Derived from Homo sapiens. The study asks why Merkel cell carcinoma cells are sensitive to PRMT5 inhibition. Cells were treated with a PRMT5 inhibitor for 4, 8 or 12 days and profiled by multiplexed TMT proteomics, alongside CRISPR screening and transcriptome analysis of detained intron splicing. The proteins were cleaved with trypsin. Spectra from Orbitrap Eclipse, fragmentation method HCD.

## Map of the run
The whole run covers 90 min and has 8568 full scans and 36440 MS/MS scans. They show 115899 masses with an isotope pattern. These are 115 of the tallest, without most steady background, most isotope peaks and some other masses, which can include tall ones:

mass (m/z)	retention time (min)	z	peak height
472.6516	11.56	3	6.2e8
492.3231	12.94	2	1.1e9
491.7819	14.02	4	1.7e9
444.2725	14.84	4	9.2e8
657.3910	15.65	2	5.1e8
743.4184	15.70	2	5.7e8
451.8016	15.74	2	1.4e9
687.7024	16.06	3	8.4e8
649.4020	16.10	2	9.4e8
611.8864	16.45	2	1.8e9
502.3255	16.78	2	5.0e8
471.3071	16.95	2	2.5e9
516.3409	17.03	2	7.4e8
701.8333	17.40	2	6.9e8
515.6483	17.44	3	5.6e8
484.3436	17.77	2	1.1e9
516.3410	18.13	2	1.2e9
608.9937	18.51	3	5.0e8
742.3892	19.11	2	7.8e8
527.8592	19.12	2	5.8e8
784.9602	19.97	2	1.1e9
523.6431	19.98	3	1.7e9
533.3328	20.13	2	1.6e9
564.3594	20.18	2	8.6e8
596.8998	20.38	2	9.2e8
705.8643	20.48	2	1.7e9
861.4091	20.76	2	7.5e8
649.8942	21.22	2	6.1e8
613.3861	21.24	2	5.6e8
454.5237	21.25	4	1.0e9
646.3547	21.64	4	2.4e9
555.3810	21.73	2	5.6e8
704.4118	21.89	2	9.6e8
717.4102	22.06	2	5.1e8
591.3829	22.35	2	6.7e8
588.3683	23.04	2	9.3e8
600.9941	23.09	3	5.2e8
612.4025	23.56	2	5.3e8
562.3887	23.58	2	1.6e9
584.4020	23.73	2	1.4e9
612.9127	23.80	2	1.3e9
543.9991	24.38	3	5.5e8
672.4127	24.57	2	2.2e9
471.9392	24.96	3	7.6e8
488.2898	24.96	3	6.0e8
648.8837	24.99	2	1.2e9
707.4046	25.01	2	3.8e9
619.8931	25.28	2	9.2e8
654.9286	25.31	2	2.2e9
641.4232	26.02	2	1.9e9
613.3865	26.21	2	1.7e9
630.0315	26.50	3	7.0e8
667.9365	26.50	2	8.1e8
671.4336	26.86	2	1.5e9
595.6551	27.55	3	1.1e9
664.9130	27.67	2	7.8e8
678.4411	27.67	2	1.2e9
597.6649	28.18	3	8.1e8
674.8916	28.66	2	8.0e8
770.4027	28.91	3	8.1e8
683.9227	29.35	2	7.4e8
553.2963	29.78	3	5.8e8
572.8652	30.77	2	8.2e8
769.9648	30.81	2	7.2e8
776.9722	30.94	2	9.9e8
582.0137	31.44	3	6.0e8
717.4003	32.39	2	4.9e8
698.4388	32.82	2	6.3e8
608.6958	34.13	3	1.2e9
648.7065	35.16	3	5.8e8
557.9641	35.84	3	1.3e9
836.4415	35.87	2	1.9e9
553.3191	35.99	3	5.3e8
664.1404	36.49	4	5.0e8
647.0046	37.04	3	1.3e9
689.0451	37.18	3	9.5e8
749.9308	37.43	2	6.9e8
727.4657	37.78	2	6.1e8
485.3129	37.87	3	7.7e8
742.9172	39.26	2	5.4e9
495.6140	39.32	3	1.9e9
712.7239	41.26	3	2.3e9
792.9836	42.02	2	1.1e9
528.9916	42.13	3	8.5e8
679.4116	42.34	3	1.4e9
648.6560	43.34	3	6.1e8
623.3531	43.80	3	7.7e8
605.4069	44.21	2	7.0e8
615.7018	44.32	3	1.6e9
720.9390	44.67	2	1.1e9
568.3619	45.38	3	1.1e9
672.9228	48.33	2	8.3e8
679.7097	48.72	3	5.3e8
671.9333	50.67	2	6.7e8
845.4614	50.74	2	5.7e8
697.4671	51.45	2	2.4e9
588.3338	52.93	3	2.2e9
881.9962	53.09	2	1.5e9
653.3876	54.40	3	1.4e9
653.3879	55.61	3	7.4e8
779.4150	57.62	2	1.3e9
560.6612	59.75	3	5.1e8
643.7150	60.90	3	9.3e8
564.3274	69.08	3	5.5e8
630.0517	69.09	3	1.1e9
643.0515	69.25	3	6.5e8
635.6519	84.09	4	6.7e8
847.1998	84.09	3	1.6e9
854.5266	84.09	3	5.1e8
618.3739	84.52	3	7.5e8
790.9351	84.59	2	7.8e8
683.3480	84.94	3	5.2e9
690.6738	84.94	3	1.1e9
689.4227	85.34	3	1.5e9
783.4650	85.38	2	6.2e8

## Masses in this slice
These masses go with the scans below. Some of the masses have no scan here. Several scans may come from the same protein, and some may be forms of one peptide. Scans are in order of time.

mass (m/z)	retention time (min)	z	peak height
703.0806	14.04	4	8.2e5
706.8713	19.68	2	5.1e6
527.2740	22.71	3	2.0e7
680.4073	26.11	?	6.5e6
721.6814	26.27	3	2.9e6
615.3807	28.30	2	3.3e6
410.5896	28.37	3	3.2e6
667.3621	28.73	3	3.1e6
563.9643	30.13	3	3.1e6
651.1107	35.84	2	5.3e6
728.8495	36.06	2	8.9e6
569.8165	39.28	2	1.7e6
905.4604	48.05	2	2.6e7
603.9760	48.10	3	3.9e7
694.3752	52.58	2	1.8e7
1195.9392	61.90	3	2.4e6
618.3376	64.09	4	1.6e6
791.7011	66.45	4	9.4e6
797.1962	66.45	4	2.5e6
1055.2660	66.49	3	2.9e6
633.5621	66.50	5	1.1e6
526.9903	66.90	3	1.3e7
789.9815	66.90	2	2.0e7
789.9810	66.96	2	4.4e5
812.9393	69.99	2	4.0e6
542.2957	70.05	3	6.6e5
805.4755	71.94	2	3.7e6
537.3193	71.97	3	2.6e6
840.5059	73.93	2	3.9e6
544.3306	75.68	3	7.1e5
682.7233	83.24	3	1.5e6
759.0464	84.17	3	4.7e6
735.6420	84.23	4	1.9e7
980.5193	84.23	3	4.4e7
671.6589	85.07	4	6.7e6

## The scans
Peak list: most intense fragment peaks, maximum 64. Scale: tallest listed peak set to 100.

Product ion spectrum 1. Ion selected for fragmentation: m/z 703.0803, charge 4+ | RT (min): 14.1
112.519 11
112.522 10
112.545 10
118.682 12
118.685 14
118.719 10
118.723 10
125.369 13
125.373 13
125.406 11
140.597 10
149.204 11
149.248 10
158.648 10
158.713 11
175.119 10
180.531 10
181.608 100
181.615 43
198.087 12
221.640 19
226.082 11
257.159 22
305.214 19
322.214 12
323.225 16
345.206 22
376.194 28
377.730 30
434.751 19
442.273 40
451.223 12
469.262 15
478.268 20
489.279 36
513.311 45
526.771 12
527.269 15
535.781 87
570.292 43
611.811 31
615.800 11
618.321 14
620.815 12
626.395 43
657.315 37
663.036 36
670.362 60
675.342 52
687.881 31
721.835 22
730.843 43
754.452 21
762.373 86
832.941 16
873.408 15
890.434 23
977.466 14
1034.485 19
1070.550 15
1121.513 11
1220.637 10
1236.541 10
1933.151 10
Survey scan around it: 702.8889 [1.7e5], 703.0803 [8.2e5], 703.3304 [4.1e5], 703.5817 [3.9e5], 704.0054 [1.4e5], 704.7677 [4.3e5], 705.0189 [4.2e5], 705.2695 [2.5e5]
Assigned peaks: y1 (175.119); b1²⁺ (221.640); b2²⁺ (257.159); cleaved tag (305.214); y3 (376.194); b4²⁺ (377.730); b5²⁺ (434.751); b1 (442.273); b6-H2O²⁺ (469.262); b6²⁺ (478.268); y4 (489.279); b2 (513.311); b7-H2O²⁺ (526.771); b7-NH3²⁺ (527.269); b7²⁺ (535.781); b8²⁺ (615.800); y5 (618.321); b3 (626.395); b9-H2O²⁺ (657.315); y6 (675.342); b10-H2O²⁺ (721.835); b10²⁺ (730.843); b4 (754.452); y7 (762.373); y8-NH3 (873.408); y8 (890.434); y9 (977.466); y10 (1034.485); b7 (1070.550); y11 (1121.513); y12 (1236.541)
Best hit: (tmtpro)-HALQNSDC(cam)TELDSGSQSGELSNR, 99%
Source protein: Isoform 2 of Caspase recruitment domain-containing protein 19 (CARD19, Q96LW7-2)

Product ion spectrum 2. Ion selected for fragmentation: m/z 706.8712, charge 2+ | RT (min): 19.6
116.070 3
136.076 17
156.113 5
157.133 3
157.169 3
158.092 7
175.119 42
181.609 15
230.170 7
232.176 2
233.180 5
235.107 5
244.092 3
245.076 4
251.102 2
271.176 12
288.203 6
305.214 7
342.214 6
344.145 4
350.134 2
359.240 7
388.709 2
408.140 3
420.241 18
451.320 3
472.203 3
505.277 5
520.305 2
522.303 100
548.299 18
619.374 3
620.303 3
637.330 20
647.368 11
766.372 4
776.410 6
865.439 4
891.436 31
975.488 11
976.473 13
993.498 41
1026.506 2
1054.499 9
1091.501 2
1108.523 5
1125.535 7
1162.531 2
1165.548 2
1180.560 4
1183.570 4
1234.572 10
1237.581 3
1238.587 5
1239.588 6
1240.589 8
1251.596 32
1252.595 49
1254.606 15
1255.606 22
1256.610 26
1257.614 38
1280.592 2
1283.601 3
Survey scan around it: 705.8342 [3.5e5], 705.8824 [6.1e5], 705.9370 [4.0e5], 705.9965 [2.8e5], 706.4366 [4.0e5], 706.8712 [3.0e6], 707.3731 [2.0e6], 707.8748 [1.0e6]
Assigned peaks: imm(Y) (136.076); y1-NH3 (158.092); y1 (175.119); int. YA (235.107); int. ED (245.076); y2-NH3 (271.176); y2 (288.203); cleaved tag (305.214); y3-NH3 (342.214); int. VED (344.145); int. DYA (350.134); y3 (359.240); int. EDY (408.140); b1 (420.241); int. QVED (472.203); y4-NH3 (505.277); a2 (520.305); y4 (522.303); b2 (548.299); a3 (619.374); y5-NH3 (620.303); y5 (637.330); b3 (647.368); y6 (766.372); b4 (776.410); y7 (865.439); b5 (891.436); y8-H2O (975.488); y8-NH3 (976.473); y8 (993.498); a6 (1026.506); b6 (1054.499); b7 (1125.535)
Best hit: (tmtpro)-DQVEDYALR, 99%
Source protein: Methionine synthase (MTR, Q99707)

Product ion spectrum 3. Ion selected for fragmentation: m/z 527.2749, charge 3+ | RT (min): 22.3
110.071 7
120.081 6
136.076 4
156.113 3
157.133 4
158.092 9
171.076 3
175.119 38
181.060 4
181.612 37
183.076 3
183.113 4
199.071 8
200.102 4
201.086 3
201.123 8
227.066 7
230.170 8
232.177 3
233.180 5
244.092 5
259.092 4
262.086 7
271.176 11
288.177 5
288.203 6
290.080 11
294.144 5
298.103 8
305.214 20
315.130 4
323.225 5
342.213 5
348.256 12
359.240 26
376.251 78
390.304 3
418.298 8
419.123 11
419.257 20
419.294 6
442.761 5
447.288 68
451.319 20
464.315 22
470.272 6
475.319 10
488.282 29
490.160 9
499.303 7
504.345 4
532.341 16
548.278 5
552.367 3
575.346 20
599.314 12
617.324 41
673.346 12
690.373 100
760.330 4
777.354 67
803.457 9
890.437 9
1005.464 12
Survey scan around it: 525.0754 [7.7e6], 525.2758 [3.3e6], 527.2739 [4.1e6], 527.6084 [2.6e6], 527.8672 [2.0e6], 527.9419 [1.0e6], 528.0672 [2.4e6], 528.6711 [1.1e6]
Assigned peaks: y1-NH3 (158.092); y1 (175.119); int. EA-H2O (183.076); int. AQ (200.102); int. EA (201.086); int. QD (244.092); int. EE (259.092); int. C(cam)E-CO (262.086); y2-NH3 (271.176); y2 (288.203); int. C(cam)E (290.080); cleaved tag (305.214); int. AQD (315.130); y3-NH3 (342.213); a1 (348.256); y3 (359.240); b1 (376.251); int. C(cam)EE (419.123); a2 (419.294); b2 (447.288); y4-H2O (470.272); y4 (488.282); int. C(cam)EEA (490.160); b3 (575.346); y5-H2O (599.314); y5 (617.324); b4-NH3 (673.346); b4 (690.373); y6-NH3 (760.330); y6 (777.354); b5 (803.457); y7 (890.437); y8 (1005.464)
Best hit: (tmtpro)-AAQDLC(cam)EEALR, 99%
Source protein: Pre-mRNA-processing factor 6 (PRPF6, O94906)

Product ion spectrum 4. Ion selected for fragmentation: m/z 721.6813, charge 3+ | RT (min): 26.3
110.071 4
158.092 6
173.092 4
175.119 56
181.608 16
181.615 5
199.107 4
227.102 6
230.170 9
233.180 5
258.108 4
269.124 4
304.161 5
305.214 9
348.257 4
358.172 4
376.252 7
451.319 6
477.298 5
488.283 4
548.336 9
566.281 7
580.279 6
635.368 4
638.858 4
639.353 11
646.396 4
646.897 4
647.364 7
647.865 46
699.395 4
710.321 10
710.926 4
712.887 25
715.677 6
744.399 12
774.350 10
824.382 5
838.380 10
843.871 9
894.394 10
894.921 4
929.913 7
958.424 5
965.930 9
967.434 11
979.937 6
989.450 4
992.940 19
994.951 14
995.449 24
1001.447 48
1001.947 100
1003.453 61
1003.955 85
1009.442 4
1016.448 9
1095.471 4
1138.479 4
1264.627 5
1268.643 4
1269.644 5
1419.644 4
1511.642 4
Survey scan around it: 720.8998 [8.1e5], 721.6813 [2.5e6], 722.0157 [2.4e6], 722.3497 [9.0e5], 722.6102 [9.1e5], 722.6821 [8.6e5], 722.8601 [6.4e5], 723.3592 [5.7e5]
Assigned peaks: y1-NH3 (158.092); y1 (175.119); y2 (304.161); cleaved tag (305.214); a1 (348.257); y3-NH3 (358.172); b1 (376.252); b2 (477.298); y4 (488.283); b3 (548.336); b4 (635.368); precursor-H2O³⁺ (715.677); y6 (744.399); y15²⁺ (843.871); y16²⁺ (894.394); y9-NH3 (1138.479); b11 (1419.644); y13-NH3 (1511.642)
Best hit: (tmtpro)-ATASSSAQEMEQQLAER + a sodium ion in place of a proton (+21.982 Da) (site open), 90%
Source protein: COP9 signalosome complex subunit 7b (COPS7B, Q9H9Q2)

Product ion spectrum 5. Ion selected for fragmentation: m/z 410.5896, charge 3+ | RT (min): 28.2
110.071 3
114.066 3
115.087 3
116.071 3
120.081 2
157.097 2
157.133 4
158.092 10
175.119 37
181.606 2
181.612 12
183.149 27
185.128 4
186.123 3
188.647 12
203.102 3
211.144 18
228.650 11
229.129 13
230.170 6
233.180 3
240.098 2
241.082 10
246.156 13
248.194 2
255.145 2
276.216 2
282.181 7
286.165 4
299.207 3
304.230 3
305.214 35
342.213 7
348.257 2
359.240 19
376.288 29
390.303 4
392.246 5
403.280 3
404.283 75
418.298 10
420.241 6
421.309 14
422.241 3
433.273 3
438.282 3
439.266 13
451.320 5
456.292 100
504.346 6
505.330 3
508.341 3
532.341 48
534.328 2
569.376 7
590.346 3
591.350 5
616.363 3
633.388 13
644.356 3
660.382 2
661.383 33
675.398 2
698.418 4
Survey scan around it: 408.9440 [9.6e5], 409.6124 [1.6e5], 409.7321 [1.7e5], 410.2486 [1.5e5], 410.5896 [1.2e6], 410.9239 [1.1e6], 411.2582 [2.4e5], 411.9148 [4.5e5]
Assigned peaks: int. LA-CO (157.133); y1-NH3 (158.092); y1 (175.119); int. LP-CO (183.149); int. LA (185.128); int. LP (211.144); y4²⁺ (228.650); y2-NH3 (229.129); y2 (246.156); int. PLA (282.181); cleaved tag (305.214); y3-NH3 (342.213); y3 (359.240); a1 (376.288); b1 (404.283); y4-H2O (438.282); y4-NH3 (439.266); y4 (456.292); a2 (504.346); b2 (532.341); y5 (569.376); a3 (633.388); b3-NH3 (644.356); b3 (661.383); y6 (698.418)
Best hit: (tmtpro)-VQELPLAR, 99%
Source protein: Nuclear transcription factor Y subunit gamma (NFYC, Q13952)

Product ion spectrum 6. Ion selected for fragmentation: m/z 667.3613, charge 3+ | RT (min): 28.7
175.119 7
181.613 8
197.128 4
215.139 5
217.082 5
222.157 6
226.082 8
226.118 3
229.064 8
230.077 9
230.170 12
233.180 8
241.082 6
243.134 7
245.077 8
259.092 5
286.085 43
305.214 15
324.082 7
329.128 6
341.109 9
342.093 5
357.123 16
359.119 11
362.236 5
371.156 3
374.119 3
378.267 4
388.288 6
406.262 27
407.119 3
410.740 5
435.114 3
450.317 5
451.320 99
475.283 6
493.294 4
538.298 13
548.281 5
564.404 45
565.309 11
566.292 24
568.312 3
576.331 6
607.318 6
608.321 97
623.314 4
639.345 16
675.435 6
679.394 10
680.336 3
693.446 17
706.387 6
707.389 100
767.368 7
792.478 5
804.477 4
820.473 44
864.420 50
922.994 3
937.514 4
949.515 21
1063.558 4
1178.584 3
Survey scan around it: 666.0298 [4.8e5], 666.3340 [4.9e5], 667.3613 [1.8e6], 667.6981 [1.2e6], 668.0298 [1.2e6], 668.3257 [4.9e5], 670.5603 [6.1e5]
Assigned peaks: int. LE-CO (215.139); int. DE-CO (217.082); int. ND (230.077); int. EE-H2O (241.082); int. LE (243.134); int. DE (245.077); int. EE (259.092); cleaved tag (305.214); int. END-H2O (341.109); int. END (359.119); int. DEE (374.119); a1 (378.267); b1 (406.262); y1 (451.320); b2-H2O (475.283); b2 (493.294); y2 (564.404); b3 (608.321); y3-H2O (675.435); a4 (679.394); y3 (693.446); b4 (707.389); a5 (792.478); y4-H2O (804.477); b5 (820.473); y5 (937.514); b6 (949.515); b7 (1063.558); b8 (1178.584)
Best hit: (tmtpro)-TSDVLENDEEIK(tmtpro), 99%
Source protein: Myelin transcription factor 1 (MYT1, Q01538)

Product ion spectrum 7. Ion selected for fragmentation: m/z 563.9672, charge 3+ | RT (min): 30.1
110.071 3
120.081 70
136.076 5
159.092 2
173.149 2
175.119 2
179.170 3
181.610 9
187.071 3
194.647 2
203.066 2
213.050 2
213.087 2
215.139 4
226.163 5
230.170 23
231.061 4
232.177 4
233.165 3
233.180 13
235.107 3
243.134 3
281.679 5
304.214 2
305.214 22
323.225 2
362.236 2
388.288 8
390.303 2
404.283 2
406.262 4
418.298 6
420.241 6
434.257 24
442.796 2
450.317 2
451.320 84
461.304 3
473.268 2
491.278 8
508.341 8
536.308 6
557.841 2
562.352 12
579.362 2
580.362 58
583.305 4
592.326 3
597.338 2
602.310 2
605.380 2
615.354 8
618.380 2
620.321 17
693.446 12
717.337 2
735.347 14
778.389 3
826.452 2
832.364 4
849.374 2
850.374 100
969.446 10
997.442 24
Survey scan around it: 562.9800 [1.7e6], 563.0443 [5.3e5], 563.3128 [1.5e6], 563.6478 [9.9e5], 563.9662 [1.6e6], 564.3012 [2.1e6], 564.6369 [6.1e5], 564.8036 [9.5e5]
Assigned peaks: imm(F) (120.081); int. GE (187.071); int. DD-CO (203.066); int. LE-CO (215.139); y1²⁺ (226.163); int. DD (231.061); int. LE (243.134); y2-H2O²⁺ (281.679); cleaved tag (305.214); a1 (406.262); b1 (434.257); y1 (451.320); b2-H2O (473.268); b2 (491.278); y2-H2O (562.352); y2 (580.362); a3 (592.326); b3-H2O (602.310); b3 (620.321); y3 (693.446); b4-H2O (717.337); b4 (735.347); b5-H2O (832.364); b5 (850.374); a6 (969.446); b6 (997.442)
Best hit: (tmtpro)-EGEDDFLEK(tmtpro), 99%
Source protein: Methionine synthase (MTR, Q99707)

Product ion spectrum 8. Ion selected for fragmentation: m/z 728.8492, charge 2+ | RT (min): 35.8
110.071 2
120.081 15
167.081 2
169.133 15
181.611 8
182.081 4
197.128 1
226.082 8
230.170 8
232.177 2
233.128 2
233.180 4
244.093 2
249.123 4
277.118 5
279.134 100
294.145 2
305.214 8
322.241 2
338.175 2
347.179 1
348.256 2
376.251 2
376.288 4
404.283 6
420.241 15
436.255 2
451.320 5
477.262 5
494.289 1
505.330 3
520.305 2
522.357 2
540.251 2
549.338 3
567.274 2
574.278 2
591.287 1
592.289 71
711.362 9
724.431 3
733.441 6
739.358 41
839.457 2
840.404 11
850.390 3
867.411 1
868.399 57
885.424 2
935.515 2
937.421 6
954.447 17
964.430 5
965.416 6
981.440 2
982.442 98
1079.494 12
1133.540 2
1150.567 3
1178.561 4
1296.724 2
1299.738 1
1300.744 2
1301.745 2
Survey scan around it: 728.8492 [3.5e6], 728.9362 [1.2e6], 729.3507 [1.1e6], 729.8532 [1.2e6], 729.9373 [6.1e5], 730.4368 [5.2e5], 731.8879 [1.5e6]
Assigned peaks: imm(F) (120.081); int. PV-CO (169.133); y1 (182.081); int. PV (197.128); int. EN-H2O (226.082); int. EN (244.093); int. FE-CO (249.123); int. FE (277.118); y2 (279.134); cleaved tag (305.214); b1 (420.241); b2 (477.262); b3-H2O (574.278); b3 (592.289); a4 (711.362); b4 (739.358); a5 (840.404); b5-H2O (850.390); b5 (868.399); a6 (954.447); b6-H2O (964.430); b6-NH3 (965.416); b6 (982.442); b7 (1079.494); a8 (1150.567); b8 (1178.561)
Best hit: (tmtpro)-DGDFENPVPY, 99%
Source protein: Endoplasmic reticulum resident protein 29 (ERP29, P30040)

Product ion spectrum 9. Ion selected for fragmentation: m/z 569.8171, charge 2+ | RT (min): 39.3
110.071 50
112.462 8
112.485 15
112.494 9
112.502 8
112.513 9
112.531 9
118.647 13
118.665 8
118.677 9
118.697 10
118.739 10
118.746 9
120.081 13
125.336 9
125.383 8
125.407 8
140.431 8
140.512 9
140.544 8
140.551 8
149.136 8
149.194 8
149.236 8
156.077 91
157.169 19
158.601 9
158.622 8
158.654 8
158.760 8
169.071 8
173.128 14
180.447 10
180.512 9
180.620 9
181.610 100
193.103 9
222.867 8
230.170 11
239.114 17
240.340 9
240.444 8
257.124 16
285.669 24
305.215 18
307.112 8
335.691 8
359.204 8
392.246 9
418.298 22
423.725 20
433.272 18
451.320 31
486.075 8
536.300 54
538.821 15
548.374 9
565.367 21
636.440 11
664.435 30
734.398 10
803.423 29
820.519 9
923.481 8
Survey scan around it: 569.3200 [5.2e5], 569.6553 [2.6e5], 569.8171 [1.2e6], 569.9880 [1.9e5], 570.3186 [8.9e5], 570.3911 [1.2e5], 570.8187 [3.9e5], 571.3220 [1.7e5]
Assigned peaks: no ion series assigned
Best hit: no confident match

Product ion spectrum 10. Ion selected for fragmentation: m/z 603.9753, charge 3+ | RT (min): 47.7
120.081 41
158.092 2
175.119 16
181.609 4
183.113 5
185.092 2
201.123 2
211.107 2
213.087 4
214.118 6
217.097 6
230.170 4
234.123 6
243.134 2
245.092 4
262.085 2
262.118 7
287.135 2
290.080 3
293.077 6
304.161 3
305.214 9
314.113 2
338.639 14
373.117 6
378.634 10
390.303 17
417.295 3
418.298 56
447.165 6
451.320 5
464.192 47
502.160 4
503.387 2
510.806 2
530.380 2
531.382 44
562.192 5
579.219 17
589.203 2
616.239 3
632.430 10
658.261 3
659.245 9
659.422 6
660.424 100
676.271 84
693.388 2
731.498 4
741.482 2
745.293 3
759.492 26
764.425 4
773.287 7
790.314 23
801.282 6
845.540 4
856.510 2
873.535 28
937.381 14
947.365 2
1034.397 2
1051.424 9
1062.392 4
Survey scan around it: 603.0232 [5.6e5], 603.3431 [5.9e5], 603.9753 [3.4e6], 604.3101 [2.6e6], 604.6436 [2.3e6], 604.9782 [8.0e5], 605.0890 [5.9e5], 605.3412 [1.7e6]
Assigned peaks: imm(F) (120.081); y1-NH3 (158.092); y1 (175.119); int. PD-CO (185.092); int. PD (213.087); int. VN (214.118); int. NF-CO (234.123); int. LE (243.134); int. C(cam)E-CO (262.085); int. NF (262.118); y2-NH3 (287.135); int. C(cam)E (290.080); y2 (304.161); cleaved tag (305.214); y5²⁺ (338.639); int. PDC(cam) (373.117); a1 (390.303); b1 (418.298); y3-NH3 (447.165); y3 (464.192); int. PDC(cam)E (502.160); a2 (503.387); b2 (531.382); y4-NH3 (562.192); y4 (579.219); a3 (632.430); y5-H2O (658.261); y5-NH3 (659.245); b3 (660.424); y5 (676.271); a4 (731.498); b4-H2O (741.482); b4 (759.492); y6-NH3 (773.287); y6 (790.314); a5 (845.540); b5-NH3 (856.510); b5 (873.535); y7 (937.381); y8-NH3 (1034.397); y8 (1051.424)
Best hit: (tmtpro)-ILEVNFNPDC(cam)ER, 99%
Source protein: Tubulin--tyrosine ligase-like protein 12 (TTLL12, Q14166)

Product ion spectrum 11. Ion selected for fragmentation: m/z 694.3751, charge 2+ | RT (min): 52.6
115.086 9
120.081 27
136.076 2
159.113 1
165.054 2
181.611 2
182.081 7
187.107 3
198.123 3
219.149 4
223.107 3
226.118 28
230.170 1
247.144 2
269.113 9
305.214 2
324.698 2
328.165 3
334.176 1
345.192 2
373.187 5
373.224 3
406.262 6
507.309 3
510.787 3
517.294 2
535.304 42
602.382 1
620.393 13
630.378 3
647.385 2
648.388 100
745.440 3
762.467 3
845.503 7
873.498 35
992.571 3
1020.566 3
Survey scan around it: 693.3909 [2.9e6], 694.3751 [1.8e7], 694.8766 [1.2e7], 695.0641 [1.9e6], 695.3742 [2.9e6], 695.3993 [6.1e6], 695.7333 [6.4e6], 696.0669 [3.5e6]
Assigned peaks: imm(F) (120.081); imm(Y) (136.076); int. VS-CO (159.113); y1 (182.081); int. VS (187.107); int. PQ-CO (198.123); int. FV-CO (219.149); int. PQ (226.118); int. FV (247.144); y2 (269.113); cleaved tag (305.214); int. FVS (334.176); int. PQF (373.187); b1 (406.262); a2 (507.309); b2-H2O (517.294); b2 (535.304); a3 (620.393); b3-H2O (630.378); b3 (648.388); b4 (745.440); a5 (845.503); b5 (873.498); a6 (992.571); b6 (1020.566)
Best hit: (tmtpro)-TELPQFVSY, 99%
Source protein: Tubulin--tyrosine ligase-like protein 12 (TTLL12, Q14166)

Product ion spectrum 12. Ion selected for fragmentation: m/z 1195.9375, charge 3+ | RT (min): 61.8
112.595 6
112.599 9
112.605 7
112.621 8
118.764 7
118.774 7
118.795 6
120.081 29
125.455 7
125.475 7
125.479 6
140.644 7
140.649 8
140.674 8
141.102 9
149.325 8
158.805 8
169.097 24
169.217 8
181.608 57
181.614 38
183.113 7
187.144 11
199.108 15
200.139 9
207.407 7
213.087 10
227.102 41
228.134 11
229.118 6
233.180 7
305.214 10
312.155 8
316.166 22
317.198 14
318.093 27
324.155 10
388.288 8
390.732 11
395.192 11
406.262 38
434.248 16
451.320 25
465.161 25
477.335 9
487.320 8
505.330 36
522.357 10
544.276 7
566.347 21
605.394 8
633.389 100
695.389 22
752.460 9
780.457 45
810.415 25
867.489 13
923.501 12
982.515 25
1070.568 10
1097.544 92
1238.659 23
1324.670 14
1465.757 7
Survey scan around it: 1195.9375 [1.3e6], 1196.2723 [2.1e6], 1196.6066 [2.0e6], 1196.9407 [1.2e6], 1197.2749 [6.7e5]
Assigned peaks: imm(F) (120.081); int. PA-CO (141.102); int. PA (169.097); int. EP-CO (199.108); int. VQ-CO (200.139); int. EP (227.102); int. VQ (228.134); int. VE (229.118); cleaved tag (305.214); int. PAF (316.166); int. SDD (318.093); int. PEP (324.155); int. PEPA (395.192); b1 (406.262); y1 (451.320); int. FSDD (465.161); a2 (477.335); b2-H2O (487.320); b2 (505.330); int. PAFID (544.276); y2 (566.347); a3 (605.394); b3 (633.389); y3 (695.389); a4 (752.460); b4 (780.457); y4 (810.415); b5 (867.489); y5 (923.501); b6 (982.515); y6 (1070.568); b7 (1097.544); y8 (1238.659); b9 (1324.670)
Best hit: (tmtpro)-TVQFSDDVQVETIEPEPEPAFIDEDK(tmtpro), 99%
Source protein: Signal transducing adapter molecule 1 (STAM, Q92783)

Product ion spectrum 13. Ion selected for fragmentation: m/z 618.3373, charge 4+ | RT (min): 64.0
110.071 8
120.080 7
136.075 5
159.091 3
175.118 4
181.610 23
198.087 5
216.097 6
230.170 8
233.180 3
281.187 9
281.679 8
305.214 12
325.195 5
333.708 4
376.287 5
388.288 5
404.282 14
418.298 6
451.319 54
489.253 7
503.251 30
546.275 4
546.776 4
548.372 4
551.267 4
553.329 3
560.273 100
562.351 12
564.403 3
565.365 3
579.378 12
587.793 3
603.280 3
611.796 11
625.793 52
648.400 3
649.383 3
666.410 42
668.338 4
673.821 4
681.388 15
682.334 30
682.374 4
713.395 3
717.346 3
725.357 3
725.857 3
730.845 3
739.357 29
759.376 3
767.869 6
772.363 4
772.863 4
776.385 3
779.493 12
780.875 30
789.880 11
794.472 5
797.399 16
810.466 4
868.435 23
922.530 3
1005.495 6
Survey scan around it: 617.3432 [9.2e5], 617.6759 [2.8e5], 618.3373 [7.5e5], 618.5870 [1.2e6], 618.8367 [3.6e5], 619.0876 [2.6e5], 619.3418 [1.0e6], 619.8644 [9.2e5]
Assigned peaks: imm(H) (110.071); imm(Y) (136.075); int. NT-H2O (198.087); int. NT (216.097); y2-NH3²⁺ (281.679); cleaved tag (305.214); y3-NH3²⁺ (325.195); y3²⁺ (333.708); a1 (376.287); b1 (404.282); y1 (451.319); b6²⁺ (503.251); b7-H2O²⁺ (551.267); b7²⁺ (560.273); y2-NH3 (562.351); y2 (579.378); b8²⁺ (625.793); y3-H2O (648.400); y3-NH3 (649.383); y3 (666.410); b9-NH3²⁺ (673.821); b9²⁺ (682.334); b3 (682.374); b10-NH3²⁺ (730.845); b10²⁺ (739.357); y4 (779.493); b11-H2O²⁺ (780.875); b11²⁺ (789.880); b4 (797.399); b5 (868.435); b6 (1005.495)
Best hit: (tmtpro)-VYDDAHNMLNTLISQK(tmtpro), 99%
Source protein: Methionine synthase (MTR, Q99707)

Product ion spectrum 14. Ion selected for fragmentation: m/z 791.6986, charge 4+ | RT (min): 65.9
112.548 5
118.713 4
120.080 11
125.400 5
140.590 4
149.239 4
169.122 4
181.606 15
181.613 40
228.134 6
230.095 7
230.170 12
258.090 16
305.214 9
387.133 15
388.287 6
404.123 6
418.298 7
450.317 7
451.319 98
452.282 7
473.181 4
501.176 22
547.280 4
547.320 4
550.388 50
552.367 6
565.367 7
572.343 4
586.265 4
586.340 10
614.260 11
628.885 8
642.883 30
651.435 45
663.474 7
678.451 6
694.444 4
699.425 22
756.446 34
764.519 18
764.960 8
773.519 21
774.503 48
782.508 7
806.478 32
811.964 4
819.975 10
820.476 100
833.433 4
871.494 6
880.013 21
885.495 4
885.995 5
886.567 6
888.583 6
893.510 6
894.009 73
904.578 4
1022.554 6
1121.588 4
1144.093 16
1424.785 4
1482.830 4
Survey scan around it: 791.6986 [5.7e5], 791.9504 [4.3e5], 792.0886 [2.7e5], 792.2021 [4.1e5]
Assigned peaks: imm(F) (120.080); int. LN (228.134); int. PC(cam)-CO (230.095); int. PC(cam) (258.090); cleaved tag (305.214); int. PC(cam)E (387.133); int. C(cam)EN (404.123); b1 (418.298); y1 (451.319); int. PC(cam)EN (501.176); y2 (550.388); b8²⁺ (586.340); int. PC(cam)ENL (614.260); b9²⁺ (642.883); y3 (651.435); b10²⁺ (699.425); b11²⁺ (756.446); y4 (764.519); b12-NH3²⁺ (811.964); b12²⁺ (820.476); b13-NH3²⁺ (885.495); b13-NH3²⁺ 13C (885.995); b13²⁺ (894.009); b15²⁺ (1022.554); b17²⁺ (1144.093)
Best hit: (tmtpro)-LSQERPGVLLNQFPC(cam)ENLLTVK(tmtpro), 99%
Source protein: Tubulin--tyrosine ligase-like protein 12 (TTLL12, Q14166)

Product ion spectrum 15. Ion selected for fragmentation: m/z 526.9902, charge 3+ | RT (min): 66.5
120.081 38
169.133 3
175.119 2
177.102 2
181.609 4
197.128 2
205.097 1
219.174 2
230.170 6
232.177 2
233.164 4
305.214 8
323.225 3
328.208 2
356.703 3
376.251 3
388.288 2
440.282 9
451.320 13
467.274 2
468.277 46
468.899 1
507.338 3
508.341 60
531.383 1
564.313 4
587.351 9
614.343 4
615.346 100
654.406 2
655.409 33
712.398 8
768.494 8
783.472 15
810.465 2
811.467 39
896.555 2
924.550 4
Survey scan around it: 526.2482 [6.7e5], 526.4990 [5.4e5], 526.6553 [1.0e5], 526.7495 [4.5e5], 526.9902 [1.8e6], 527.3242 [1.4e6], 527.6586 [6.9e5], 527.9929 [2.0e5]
Assigned peaks: imm(F) (120.081); int. PV-CO (169.133); int. FG-CO (177.102); int. PV (197.128); int. FG (205.097); cleaved tag (305.214); y3²⁺ (328.208); a1 (440.282); y1 (451.320); b1 (468.277); y2 (508.341); a2 (587.351); b2 (615.346); y3 (655.409); b3 (712.398); y4 (768.494); a4 (783.472); b4 (811.467); a5 (896.555); b5 (924.550)
Best hit: (tmtpro)-YFPVIFGK(tmtpro), 99%
Source protein: Melanoma-associated antigen 9 (MAGEA9, P43362)

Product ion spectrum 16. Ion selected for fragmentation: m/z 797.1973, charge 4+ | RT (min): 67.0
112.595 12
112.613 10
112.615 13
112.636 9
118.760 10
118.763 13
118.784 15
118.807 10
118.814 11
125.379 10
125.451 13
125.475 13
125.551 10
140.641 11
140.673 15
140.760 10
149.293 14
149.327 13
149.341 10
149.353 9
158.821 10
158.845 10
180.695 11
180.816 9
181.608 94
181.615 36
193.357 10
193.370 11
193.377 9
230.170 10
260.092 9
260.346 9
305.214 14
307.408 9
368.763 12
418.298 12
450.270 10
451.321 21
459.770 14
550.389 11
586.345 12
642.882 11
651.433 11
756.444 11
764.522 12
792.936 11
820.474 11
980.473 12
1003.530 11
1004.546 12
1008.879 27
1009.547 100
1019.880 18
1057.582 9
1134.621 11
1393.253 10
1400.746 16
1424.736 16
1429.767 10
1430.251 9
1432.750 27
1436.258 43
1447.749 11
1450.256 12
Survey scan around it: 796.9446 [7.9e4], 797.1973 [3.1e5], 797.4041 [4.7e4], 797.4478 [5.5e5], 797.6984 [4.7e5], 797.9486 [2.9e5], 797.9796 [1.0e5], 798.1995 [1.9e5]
Against scan 14, this peptide measures about 21.99 Da heavier. The peaks in common include that scan's b8²⁺, b9²⁺, b11²⁺, b12²⁺, y1, y2, y3 and y4.
Assigned peaks: cleaved tag (305.214); b1 (418.298); y1 (451.321); b5²⁺ (459.770); y2 (550.389); b8²⁺ (586.345); b9²⁺ (642.882); y3 (651.433); b11²⁺ (756.444); y4 (764.522); precursor-NH3⁴⁺ (792.936); b12²⁺ (820.474); y15²⁺ (1057.582); y17²⁺ (1134.621)
Best hit: (tmtpro)-LSQERPGVLLNQFPC(cam)ENLLTVK(tmtpro) with a sodium ion in place of a proton (+21.982 Da); the site is not settled, 90%
Source protein: Tubulin--tyrosine ligase-like protein 12 (TTLL12, Q14166)

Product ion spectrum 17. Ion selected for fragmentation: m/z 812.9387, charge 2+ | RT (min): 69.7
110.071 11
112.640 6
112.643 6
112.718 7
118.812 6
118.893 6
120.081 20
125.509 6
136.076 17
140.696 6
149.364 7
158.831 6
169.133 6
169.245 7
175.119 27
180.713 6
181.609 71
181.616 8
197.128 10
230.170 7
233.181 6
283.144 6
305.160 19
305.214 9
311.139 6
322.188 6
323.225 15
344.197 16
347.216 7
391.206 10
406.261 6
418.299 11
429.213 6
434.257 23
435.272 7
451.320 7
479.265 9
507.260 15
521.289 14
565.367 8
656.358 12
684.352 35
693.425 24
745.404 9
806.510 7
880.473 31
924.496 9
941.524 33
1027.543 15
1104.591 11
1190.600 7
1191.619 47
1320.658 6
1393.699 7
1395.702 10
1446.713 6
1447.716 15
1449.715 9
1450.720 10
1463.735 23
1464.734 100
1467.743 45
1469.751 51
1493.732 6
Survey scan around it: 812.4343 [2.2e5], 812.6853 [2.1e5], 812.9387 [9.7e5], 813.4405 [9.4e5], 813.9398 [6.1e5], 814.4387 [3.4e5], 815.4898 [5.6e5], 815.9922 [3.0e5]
Assigned peaks: imm(F) (120.081); imm(Y) (136.076); y1 (175.119); y2-NH3 (305.160); cleaved tag (305.214); y2 (322.188); int. PVF (344.197); a1 (406.261); b1 (434.257); y3 (435.272); int. YPVF (507.260); b2 (521.289); a3 (656.358); b3 (684.352); y5 (745.404); b5 (880.473); y7-NH3 (924.496); y7 (941.524); b6 (1027.543); y8 (1104.591); b7 (1190.600); y9 (1191.619)
Best hit: (tmtpro)-ESYPVFYLFR, 99%
Source protein: Endoplasmic reticulum resident protein 29 (ERP29, P30040)

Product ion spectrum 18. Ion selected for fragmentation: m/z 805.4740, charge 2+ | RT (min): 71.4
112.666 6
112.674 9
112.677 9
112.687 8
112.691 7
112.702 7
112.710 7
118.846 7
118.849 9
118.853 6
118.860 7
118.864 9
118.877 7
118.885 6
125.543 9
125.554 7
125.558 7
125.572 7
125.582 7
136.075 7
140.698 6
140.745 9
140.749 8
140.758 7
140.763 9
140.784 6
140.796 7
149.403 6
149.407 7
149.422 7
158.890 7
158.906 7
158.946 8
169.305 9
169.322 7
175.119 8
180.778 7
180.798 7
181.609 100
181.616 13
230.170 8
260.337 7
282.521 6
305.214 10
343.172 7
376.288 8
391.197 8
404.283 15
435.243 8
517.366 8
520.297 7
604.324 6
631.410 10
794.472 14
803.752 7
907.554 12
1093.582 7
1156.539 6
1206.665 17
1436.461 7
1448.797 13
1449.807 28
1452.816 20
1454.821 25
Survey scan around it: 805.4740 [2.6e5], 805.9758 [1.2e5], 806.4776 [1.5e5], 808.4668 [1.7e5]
Assigned peaks: imm(Y) (136.075); y1 (175.119); cleaved tag (305.214); y3-NH3 (343.172); a1 (376.288); b1 (404.283); b2 (517.366); y5 (604.324); b3 (631.410); b4 (794.472); b5 (907.554); y9 (1093.582); y10 (1206.665)
Best hit: (tmtpro)-VINYLVMLNAR, 99%
Source protein: Melanoma-associated antigen 9 (MAGEA9, P43362)

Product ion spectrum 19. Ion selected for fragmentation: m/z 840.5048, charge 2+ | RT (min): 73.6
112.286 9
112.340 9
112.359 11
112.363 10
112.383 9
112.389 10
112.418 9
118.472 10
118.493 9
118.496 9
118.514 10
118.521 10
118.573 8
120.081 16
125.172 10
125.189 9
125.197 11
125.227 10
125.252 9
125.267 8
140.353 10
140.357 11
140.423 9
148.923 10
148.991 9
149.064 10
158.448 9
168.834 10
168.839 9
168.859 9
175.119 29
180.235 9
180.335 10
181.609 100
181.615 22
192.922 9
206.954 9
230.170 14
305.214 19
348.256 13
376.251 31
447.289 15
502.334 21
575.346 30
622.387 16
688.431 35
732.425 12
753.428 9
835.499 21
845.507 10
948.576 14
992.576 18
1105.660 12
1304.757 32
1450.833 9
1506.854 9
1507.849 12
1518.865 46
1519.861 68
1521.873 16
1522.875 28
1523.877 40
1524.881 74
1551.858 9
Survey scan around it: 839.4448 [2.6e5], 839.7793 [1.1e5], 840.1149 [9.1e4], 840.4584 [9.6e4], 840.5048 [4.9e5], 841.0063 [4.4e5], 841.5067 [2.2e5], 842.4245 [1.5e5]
Assigned peaks: imm(F) (120.081); y1 (175.119); cleaved tag (305.214); a1 (348.256); b1 (376.251); b2 (447.289); y4 (502.334); b3 (575.346); b4 (688.431); y6 (732.425); b5 (835.499); y7 (845.507); b6 (948.576); y8 (992.576); y9 (1105.660); y11 (1304.757)
Best hit: (tmtpro)-AAQIFITELTLR, 99%
Source protein: Nuclear transcription factor Y subunit gamma (NFYC, Q13952)

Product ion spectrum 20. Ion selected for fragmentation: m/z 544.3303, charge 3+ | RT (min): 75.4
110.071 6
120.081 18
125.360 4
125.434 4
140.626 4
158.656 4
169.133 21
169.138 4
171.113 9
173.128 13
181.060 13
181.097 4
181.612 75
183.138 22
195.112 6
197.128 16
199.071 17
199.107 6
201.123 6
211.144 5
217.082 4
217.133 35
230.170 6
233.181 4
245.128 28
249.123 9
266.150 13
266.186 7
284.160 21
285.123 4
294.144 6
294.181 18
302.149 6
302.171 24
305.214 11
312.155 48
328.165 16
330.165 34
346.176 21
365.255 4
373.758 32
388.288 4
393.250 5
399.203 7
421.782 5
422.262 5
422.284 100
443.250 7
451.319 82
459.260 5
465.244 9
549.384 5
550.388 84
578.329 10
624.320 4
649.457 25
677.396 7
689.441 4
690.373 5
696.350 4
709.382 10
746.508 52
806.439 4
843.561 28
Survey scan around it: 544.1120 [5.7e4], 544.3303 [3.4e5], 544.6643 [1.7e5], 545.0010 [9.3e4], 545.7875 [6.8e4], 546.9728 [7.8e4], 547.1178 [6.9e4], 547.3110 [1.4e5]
Assigned peaks: imm(F) (120.081); int. PV-CO (169.133); int. TP-CO (171.113); int. SI-CO (173.128); int. TP-H2O (181.097); int. PP (195.112); int. PV (197.128); b2-H2O (199.071); int. TP (199.107); int. SI (201.123); int. LP (211.144); b2 (217.082); int. PF-CO (217.133); int. PF (245.128); int. FT (249.123); int. PPV (294.181); a3 (302.171); cleaved tag (305.214); b3-H2O (312.155); int. PFT-H2O (328.165); b3 (330.165); int. PFT (346.176); y4²⁺ (373.758); int. PPVV (393.250); y5²⁺ (422.284); b4 (443.250); y1 (451.319); int. LPFT (459.260); y2 (550.388); y3 (649.457); y4 (746.508); y5 (843.561)
Best hit: (ac)-SSILPFTPPVVK(tmtpro), 99%
Source protein: Mothers against decapentaplegic homolog 2 (SMAD2, Q15796)

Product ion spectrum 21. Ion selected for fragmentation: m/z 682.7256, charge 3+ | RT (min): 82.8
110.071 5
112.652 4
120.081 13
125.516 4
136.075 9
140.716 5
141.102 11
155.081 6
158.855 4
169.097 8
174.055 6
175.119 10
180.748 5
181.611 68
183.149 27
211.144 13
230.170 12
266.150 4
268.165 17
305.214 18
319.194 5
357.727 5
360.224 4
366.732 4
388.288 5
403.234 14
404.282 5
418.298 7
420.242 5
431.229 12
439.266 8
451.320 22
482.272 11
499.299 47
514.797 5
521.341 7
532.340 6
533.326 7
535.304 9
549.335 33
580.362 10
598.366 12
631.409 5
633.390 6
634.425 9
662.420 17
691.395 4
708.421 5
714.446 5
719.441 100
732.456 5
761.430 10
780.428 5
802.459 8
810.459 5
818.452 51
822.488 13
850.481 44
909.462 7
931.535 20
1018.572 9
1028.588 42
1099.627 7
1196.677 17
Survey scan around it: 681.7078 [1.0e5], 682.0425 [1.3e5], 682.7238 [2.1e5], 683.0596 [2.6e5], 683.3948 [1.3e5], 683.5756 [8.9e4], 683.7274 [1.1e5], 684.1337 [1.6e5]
Assigned peaks: imm(F) (120.081); imm(Y) (136.075); int. PA-CO (141.102); int. PG (155.081); int. PA (169.097); y1 (175.119); int. PL-CO (183.149); int. PL (211.144); int. PAP (266.150); int. PLG (268.165); cleaved tag (305.214); int. PLGY (431.229); y5-NH3 (482.272); y5 (499.299); y10²⁺ (514.797); a2 (521.341); b2 (549.335); y6 (598.366); a3 (634.425); b3 (662.420); b4 (719.441); y7 (761.430); y8 (818.452); a5 (822.488); b5 (850.481); y9 (931.535); b7 (1018.572); y10 (1028.588); y11 (1099.627); y12 (1196.677)
Best hit: (tmtpro)-PFLGMPAPLGYVPGLGR, 99%
Source protein: Pre-mRNA-processing factor 6 (PRPF6, O94906)

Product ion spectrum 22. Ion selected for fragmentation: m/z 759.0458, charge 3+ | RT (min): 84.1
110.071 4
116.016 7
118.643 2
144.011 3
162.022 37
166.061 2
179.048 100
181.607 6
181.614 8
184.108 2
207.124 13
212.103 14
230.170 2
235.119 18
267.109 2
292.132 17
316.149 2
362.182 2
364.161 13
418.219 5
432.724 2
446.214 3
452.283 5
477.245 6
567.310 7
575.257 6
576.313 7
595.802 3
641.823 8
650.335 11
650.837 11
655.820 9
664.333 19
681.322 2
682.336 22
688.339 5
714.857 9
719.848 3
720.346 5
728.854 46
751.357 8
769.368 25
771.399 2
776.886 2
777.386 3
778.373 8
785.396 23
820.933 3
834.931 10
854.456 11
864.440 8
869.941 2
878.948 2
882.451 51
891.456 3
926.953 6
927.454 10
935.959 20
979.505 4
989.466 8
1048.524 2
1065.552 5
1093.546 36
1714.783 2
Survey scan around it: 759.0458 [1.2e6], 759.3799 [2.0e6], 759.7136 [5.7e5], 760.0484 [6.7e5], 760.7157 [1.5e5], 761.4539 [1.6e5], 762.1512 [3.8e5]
Assigned peaks: imm(H) (110.071); y1 (179.048); int. PN-CO (184.108); int. PH-CO (207.124); int. PN (212.103); int. PH (235.119); int. HE (267.109); y2 (292.132); int. DSL (316.149); int. PHE (364.161); int. PNPH (446.214); b1 (452.283); int. PHEL (477.245); b2 (567.310); int. PNPHE (575.257); int. PHELV (576.313); b9-NH3²⁺ (655.820); b9²⁺ (664.333); b3 (682.336); y6-H2O (688.339); b10-H2O²⁺ (719.848); b10-NH3²⁺ (720.346); b10²⁺ (728.854); b4-H2O (751.357); b4 (769.368); b11-NH3²⁺ (776.886); b11-NH3²⁺ 13C (777.386); b11²⁺ (785.396); b12²⁺ (834.931); a5 (854.456); b5-H2O (864.440); b13-NH3²⁺ (869.941); b5 (882.451); b14-H2O²⁺ (926.953); b14-NH3²⁺ (927.454); b14²⁺ (935.959); b6 (979.505); a7 (1065.552); b7 (1093.546)
Best hit: (tmtpro)-FDDSLPNPHELVSDLLC(cam), 99%
Source protein: Serine/threonine-protein kinase 17B (STK17B, O94768)

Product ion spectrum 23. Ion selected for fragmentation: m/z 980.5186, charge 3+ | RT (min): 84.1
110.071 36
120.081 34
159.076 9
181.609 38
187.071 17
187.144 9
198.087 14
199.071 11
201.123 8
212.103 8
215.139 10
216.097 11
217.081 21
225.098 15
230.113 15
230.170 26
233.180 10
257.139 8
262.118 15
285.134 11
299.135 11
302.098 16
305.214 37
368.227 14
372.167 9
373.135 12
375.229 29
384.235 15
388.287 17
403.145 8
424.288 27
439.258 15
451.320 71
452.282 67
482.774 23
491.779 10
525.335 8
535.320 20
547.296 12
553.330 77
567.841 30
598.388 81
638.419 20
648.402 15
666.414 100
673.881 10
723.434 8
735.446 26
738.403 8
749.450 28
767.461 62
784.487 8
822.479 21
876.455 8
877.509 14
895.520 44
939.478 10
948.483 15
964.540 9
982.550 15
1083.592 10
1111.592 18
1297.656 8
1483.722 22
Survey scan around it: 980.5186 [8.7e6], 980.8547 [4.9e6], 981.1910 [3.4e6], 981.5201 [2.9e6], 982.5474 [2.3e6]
Assigned peaks: imm(H) (110.071); imm(F) (120.081); int. AD-CO (159.076); int. AD (187.071); int. TL-CO (187.144); int. QS-H2O (198.087); int. SE-H2O (199.071); int. TQ-H2O (212.103); int. TL (215.139); int. QS (216.097); int. SE (217.081); int. SH (225.098); int. TQ (230.113); int. HF-CO (257.139); int. FN (262.118); int. HF (285.134); int. DAD (302.098); cleaved tag (305.214); y3²⁺ (368.227); int. FSH (372.167); int. ADAD (373.135); int. SEAD (403.145); a1 (424.288); y1 (451.320); b1 (452.282); a2 (525.335); b2-H2O (535.320); b2 (553.330); y2 (598.388); a3 (638.419); b3-H2O (648.402); b3 (666.414); y3 (735.446); b4-H2O (749.450); b4 (767.461); y4 (822.479); b5-H2O (877.509); b5 (895.520); b6-H2O (964.540); b6 (982.550); y6 (1083.592); b7 (1111.592); b9 (1297.656); b11 (1483.722)
Best hit: (tmtpro)-FTLTQSEADADILFNFSHFK(tmtpro), 99%
Source protein: Tubulin--tyrosine ligase-like protein 12 (TTLL12, Q14166)

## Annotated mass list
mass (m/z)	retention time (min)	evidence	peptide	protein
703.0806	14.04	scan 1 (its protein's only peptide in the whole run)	(tmtpro)-HALQNSDC(cam)TELDSGSQSGELSNR	CARD19 (rests on one peptide)
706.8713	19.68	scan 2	(tmtpro)-DQVEDYALR	MTR
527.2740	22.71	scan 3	(tmtpro)-AAQDLC(cam)EEALR	PRPF6
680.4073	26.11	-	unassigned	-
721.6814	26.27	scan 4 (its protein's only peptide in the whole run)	(tmtpro)-ATASSSAQEMEQQLAER plus a sodium ion in place of a proton (+21.982 Da), site not determined	COPS7B (rests on one peptide)
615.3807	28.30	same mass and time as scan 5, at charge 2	(tmtpro)-VQELPLAR	NFYC
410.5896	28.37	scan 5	(tmtpro)-VQELPLAR	NFYC
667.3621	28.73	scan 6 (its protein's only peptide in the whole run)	(tmtpro)-TSDVLENDEEIK(tmtpro)	MYT1 (rests on one peptide)
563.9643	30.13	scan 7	(tmtpro)-EGEDDFLEK(tmtpro)	MTR
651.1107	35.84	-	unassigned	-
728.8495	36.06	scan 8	(tmtpro)-DGDFENPVPY	ERP29
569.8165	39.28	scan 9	unassigned	-
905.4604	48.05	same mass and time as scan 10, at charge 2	(tmtpro)-ILEVNFNPDC(cam)ER	TTLL12
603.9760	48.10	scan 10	(tmtpro)-ILEVNFNPDC(cam)ER	TTLL12
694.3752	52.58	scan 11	(tmtpro)-TELPQFVSY	TTLL12
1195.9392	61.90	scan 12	(tmtpro)-TVQFSDDVQVETIEPEPEPAFIDEDK(tmtpro)	STAM
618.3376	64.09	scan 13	(tmtpro)-VYDDAHNMLNTLISQK(tmtpro)	MTR
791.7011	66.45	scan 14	(tmtpro)-LSQERPGVLLNQFPC(cam)ENLLTVK(tmtpro)	TTLL12
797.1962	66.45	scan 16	(tmtpro)-LSQERPGVLLNQFPC(cam)ENLLTVK(tmtpro) plus a sodium ion in place of a proton (+21.982 Da), site not determined	TTLL12
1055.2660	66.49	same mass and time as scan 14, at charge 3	(tmtpro)-LSQERPGVLLNQFPC(cam)ENLLTVK(tmtpro)	TTLL12
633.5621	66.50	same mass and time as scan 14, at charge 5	(tmtpro)-LSQERPGVLLNQFPC(cam)ENLLTVK(tmtpro)	TTLL12
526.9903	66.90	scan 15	(tmtpro)-YFPVIFGK(tmtpro)	MAGEA9
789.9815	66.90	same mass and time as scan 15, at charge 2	(tmtpro)-YFPVIFGK(tmtpro)	MAGEA9
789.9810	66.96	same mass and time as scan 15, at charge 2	(tmtpro)-YFPVIFGK(tmtpro)	MAGEA9
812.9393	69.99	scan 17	(tmtpro)-ESYPVFYLFR	ERP29
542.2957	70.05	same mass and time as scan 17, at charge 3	(tmtpro)-ESYPVFYLFR	ERP29
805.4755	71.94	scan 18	(tmtpro)-VINYLVMLNAR	MAGEA9
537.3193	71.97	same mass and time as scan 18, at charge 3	(tmtpro)-VINYLVMLNAR	MAGEA9
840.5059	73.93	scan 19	(tmtpro)-AAQIFITELTLR	NFYC
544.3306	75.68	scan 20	(ac)-SSILPFTPPVVK(tmtpro)	SMAD2
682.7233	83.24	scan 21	(tmtpro)-PFLGMPAPLGYVPGLGR	PRPF6
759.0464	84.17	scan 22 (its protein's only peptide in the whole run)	(tmtpro)-FDDSLPNPHELVSDLLC(cam)	STK17B (rests on one peptide)
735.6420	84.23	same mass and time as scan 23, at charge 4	(tmtpro)-FTLTQSEADADILFNFSHFK(tmtpro)	TTLL12
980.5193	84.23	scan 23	(tmtpro)-FTLTQSEADADILFNFSHFK(tmtpro)	TTLL12
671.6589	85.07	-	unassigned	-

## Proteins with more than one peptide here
- Scans 2, 7 and 13: 3 peptides of Methionine synthase (MTR, Q99707). These scans cover residues 476-484, 1009-1024 and 1236-1244 of its 1265 residues.
- Scans 3 and 21: 2 peptides of Pre-mRNA-processing factor 6 (PRPF6, O94906). These scans cover residues 7-23 and 693-703 of its 941 residues.
- Scans 5 and 19: 2 peptides of Nuclear transcription factor Y subunit gamma (NFYC, Q13952). These scans cover residues 40-47 and 72-83 of its 458 residues.
- Scans 8 and 17: 2 peptides of Endoplasmic reticulum resident protein 29 (ERP29, P30040). These scans cover residues 113-132 of its 261 residues.
- Scans 10, 11, 14, 16 and 23: 4 peptides of Tubulin--tyrosine ligase-like protein 12 (TTLL12, Q14166). These scans cover residues 323-342, 347-368, 395-403 and 603-614 of its 644 residues.
- Scans 15 and 18: 2 peptides of Melanoma-associated antigen 9 (MAGEA9, P43362). These scans cover residues 145-152 and 285-295 of its 315 residues.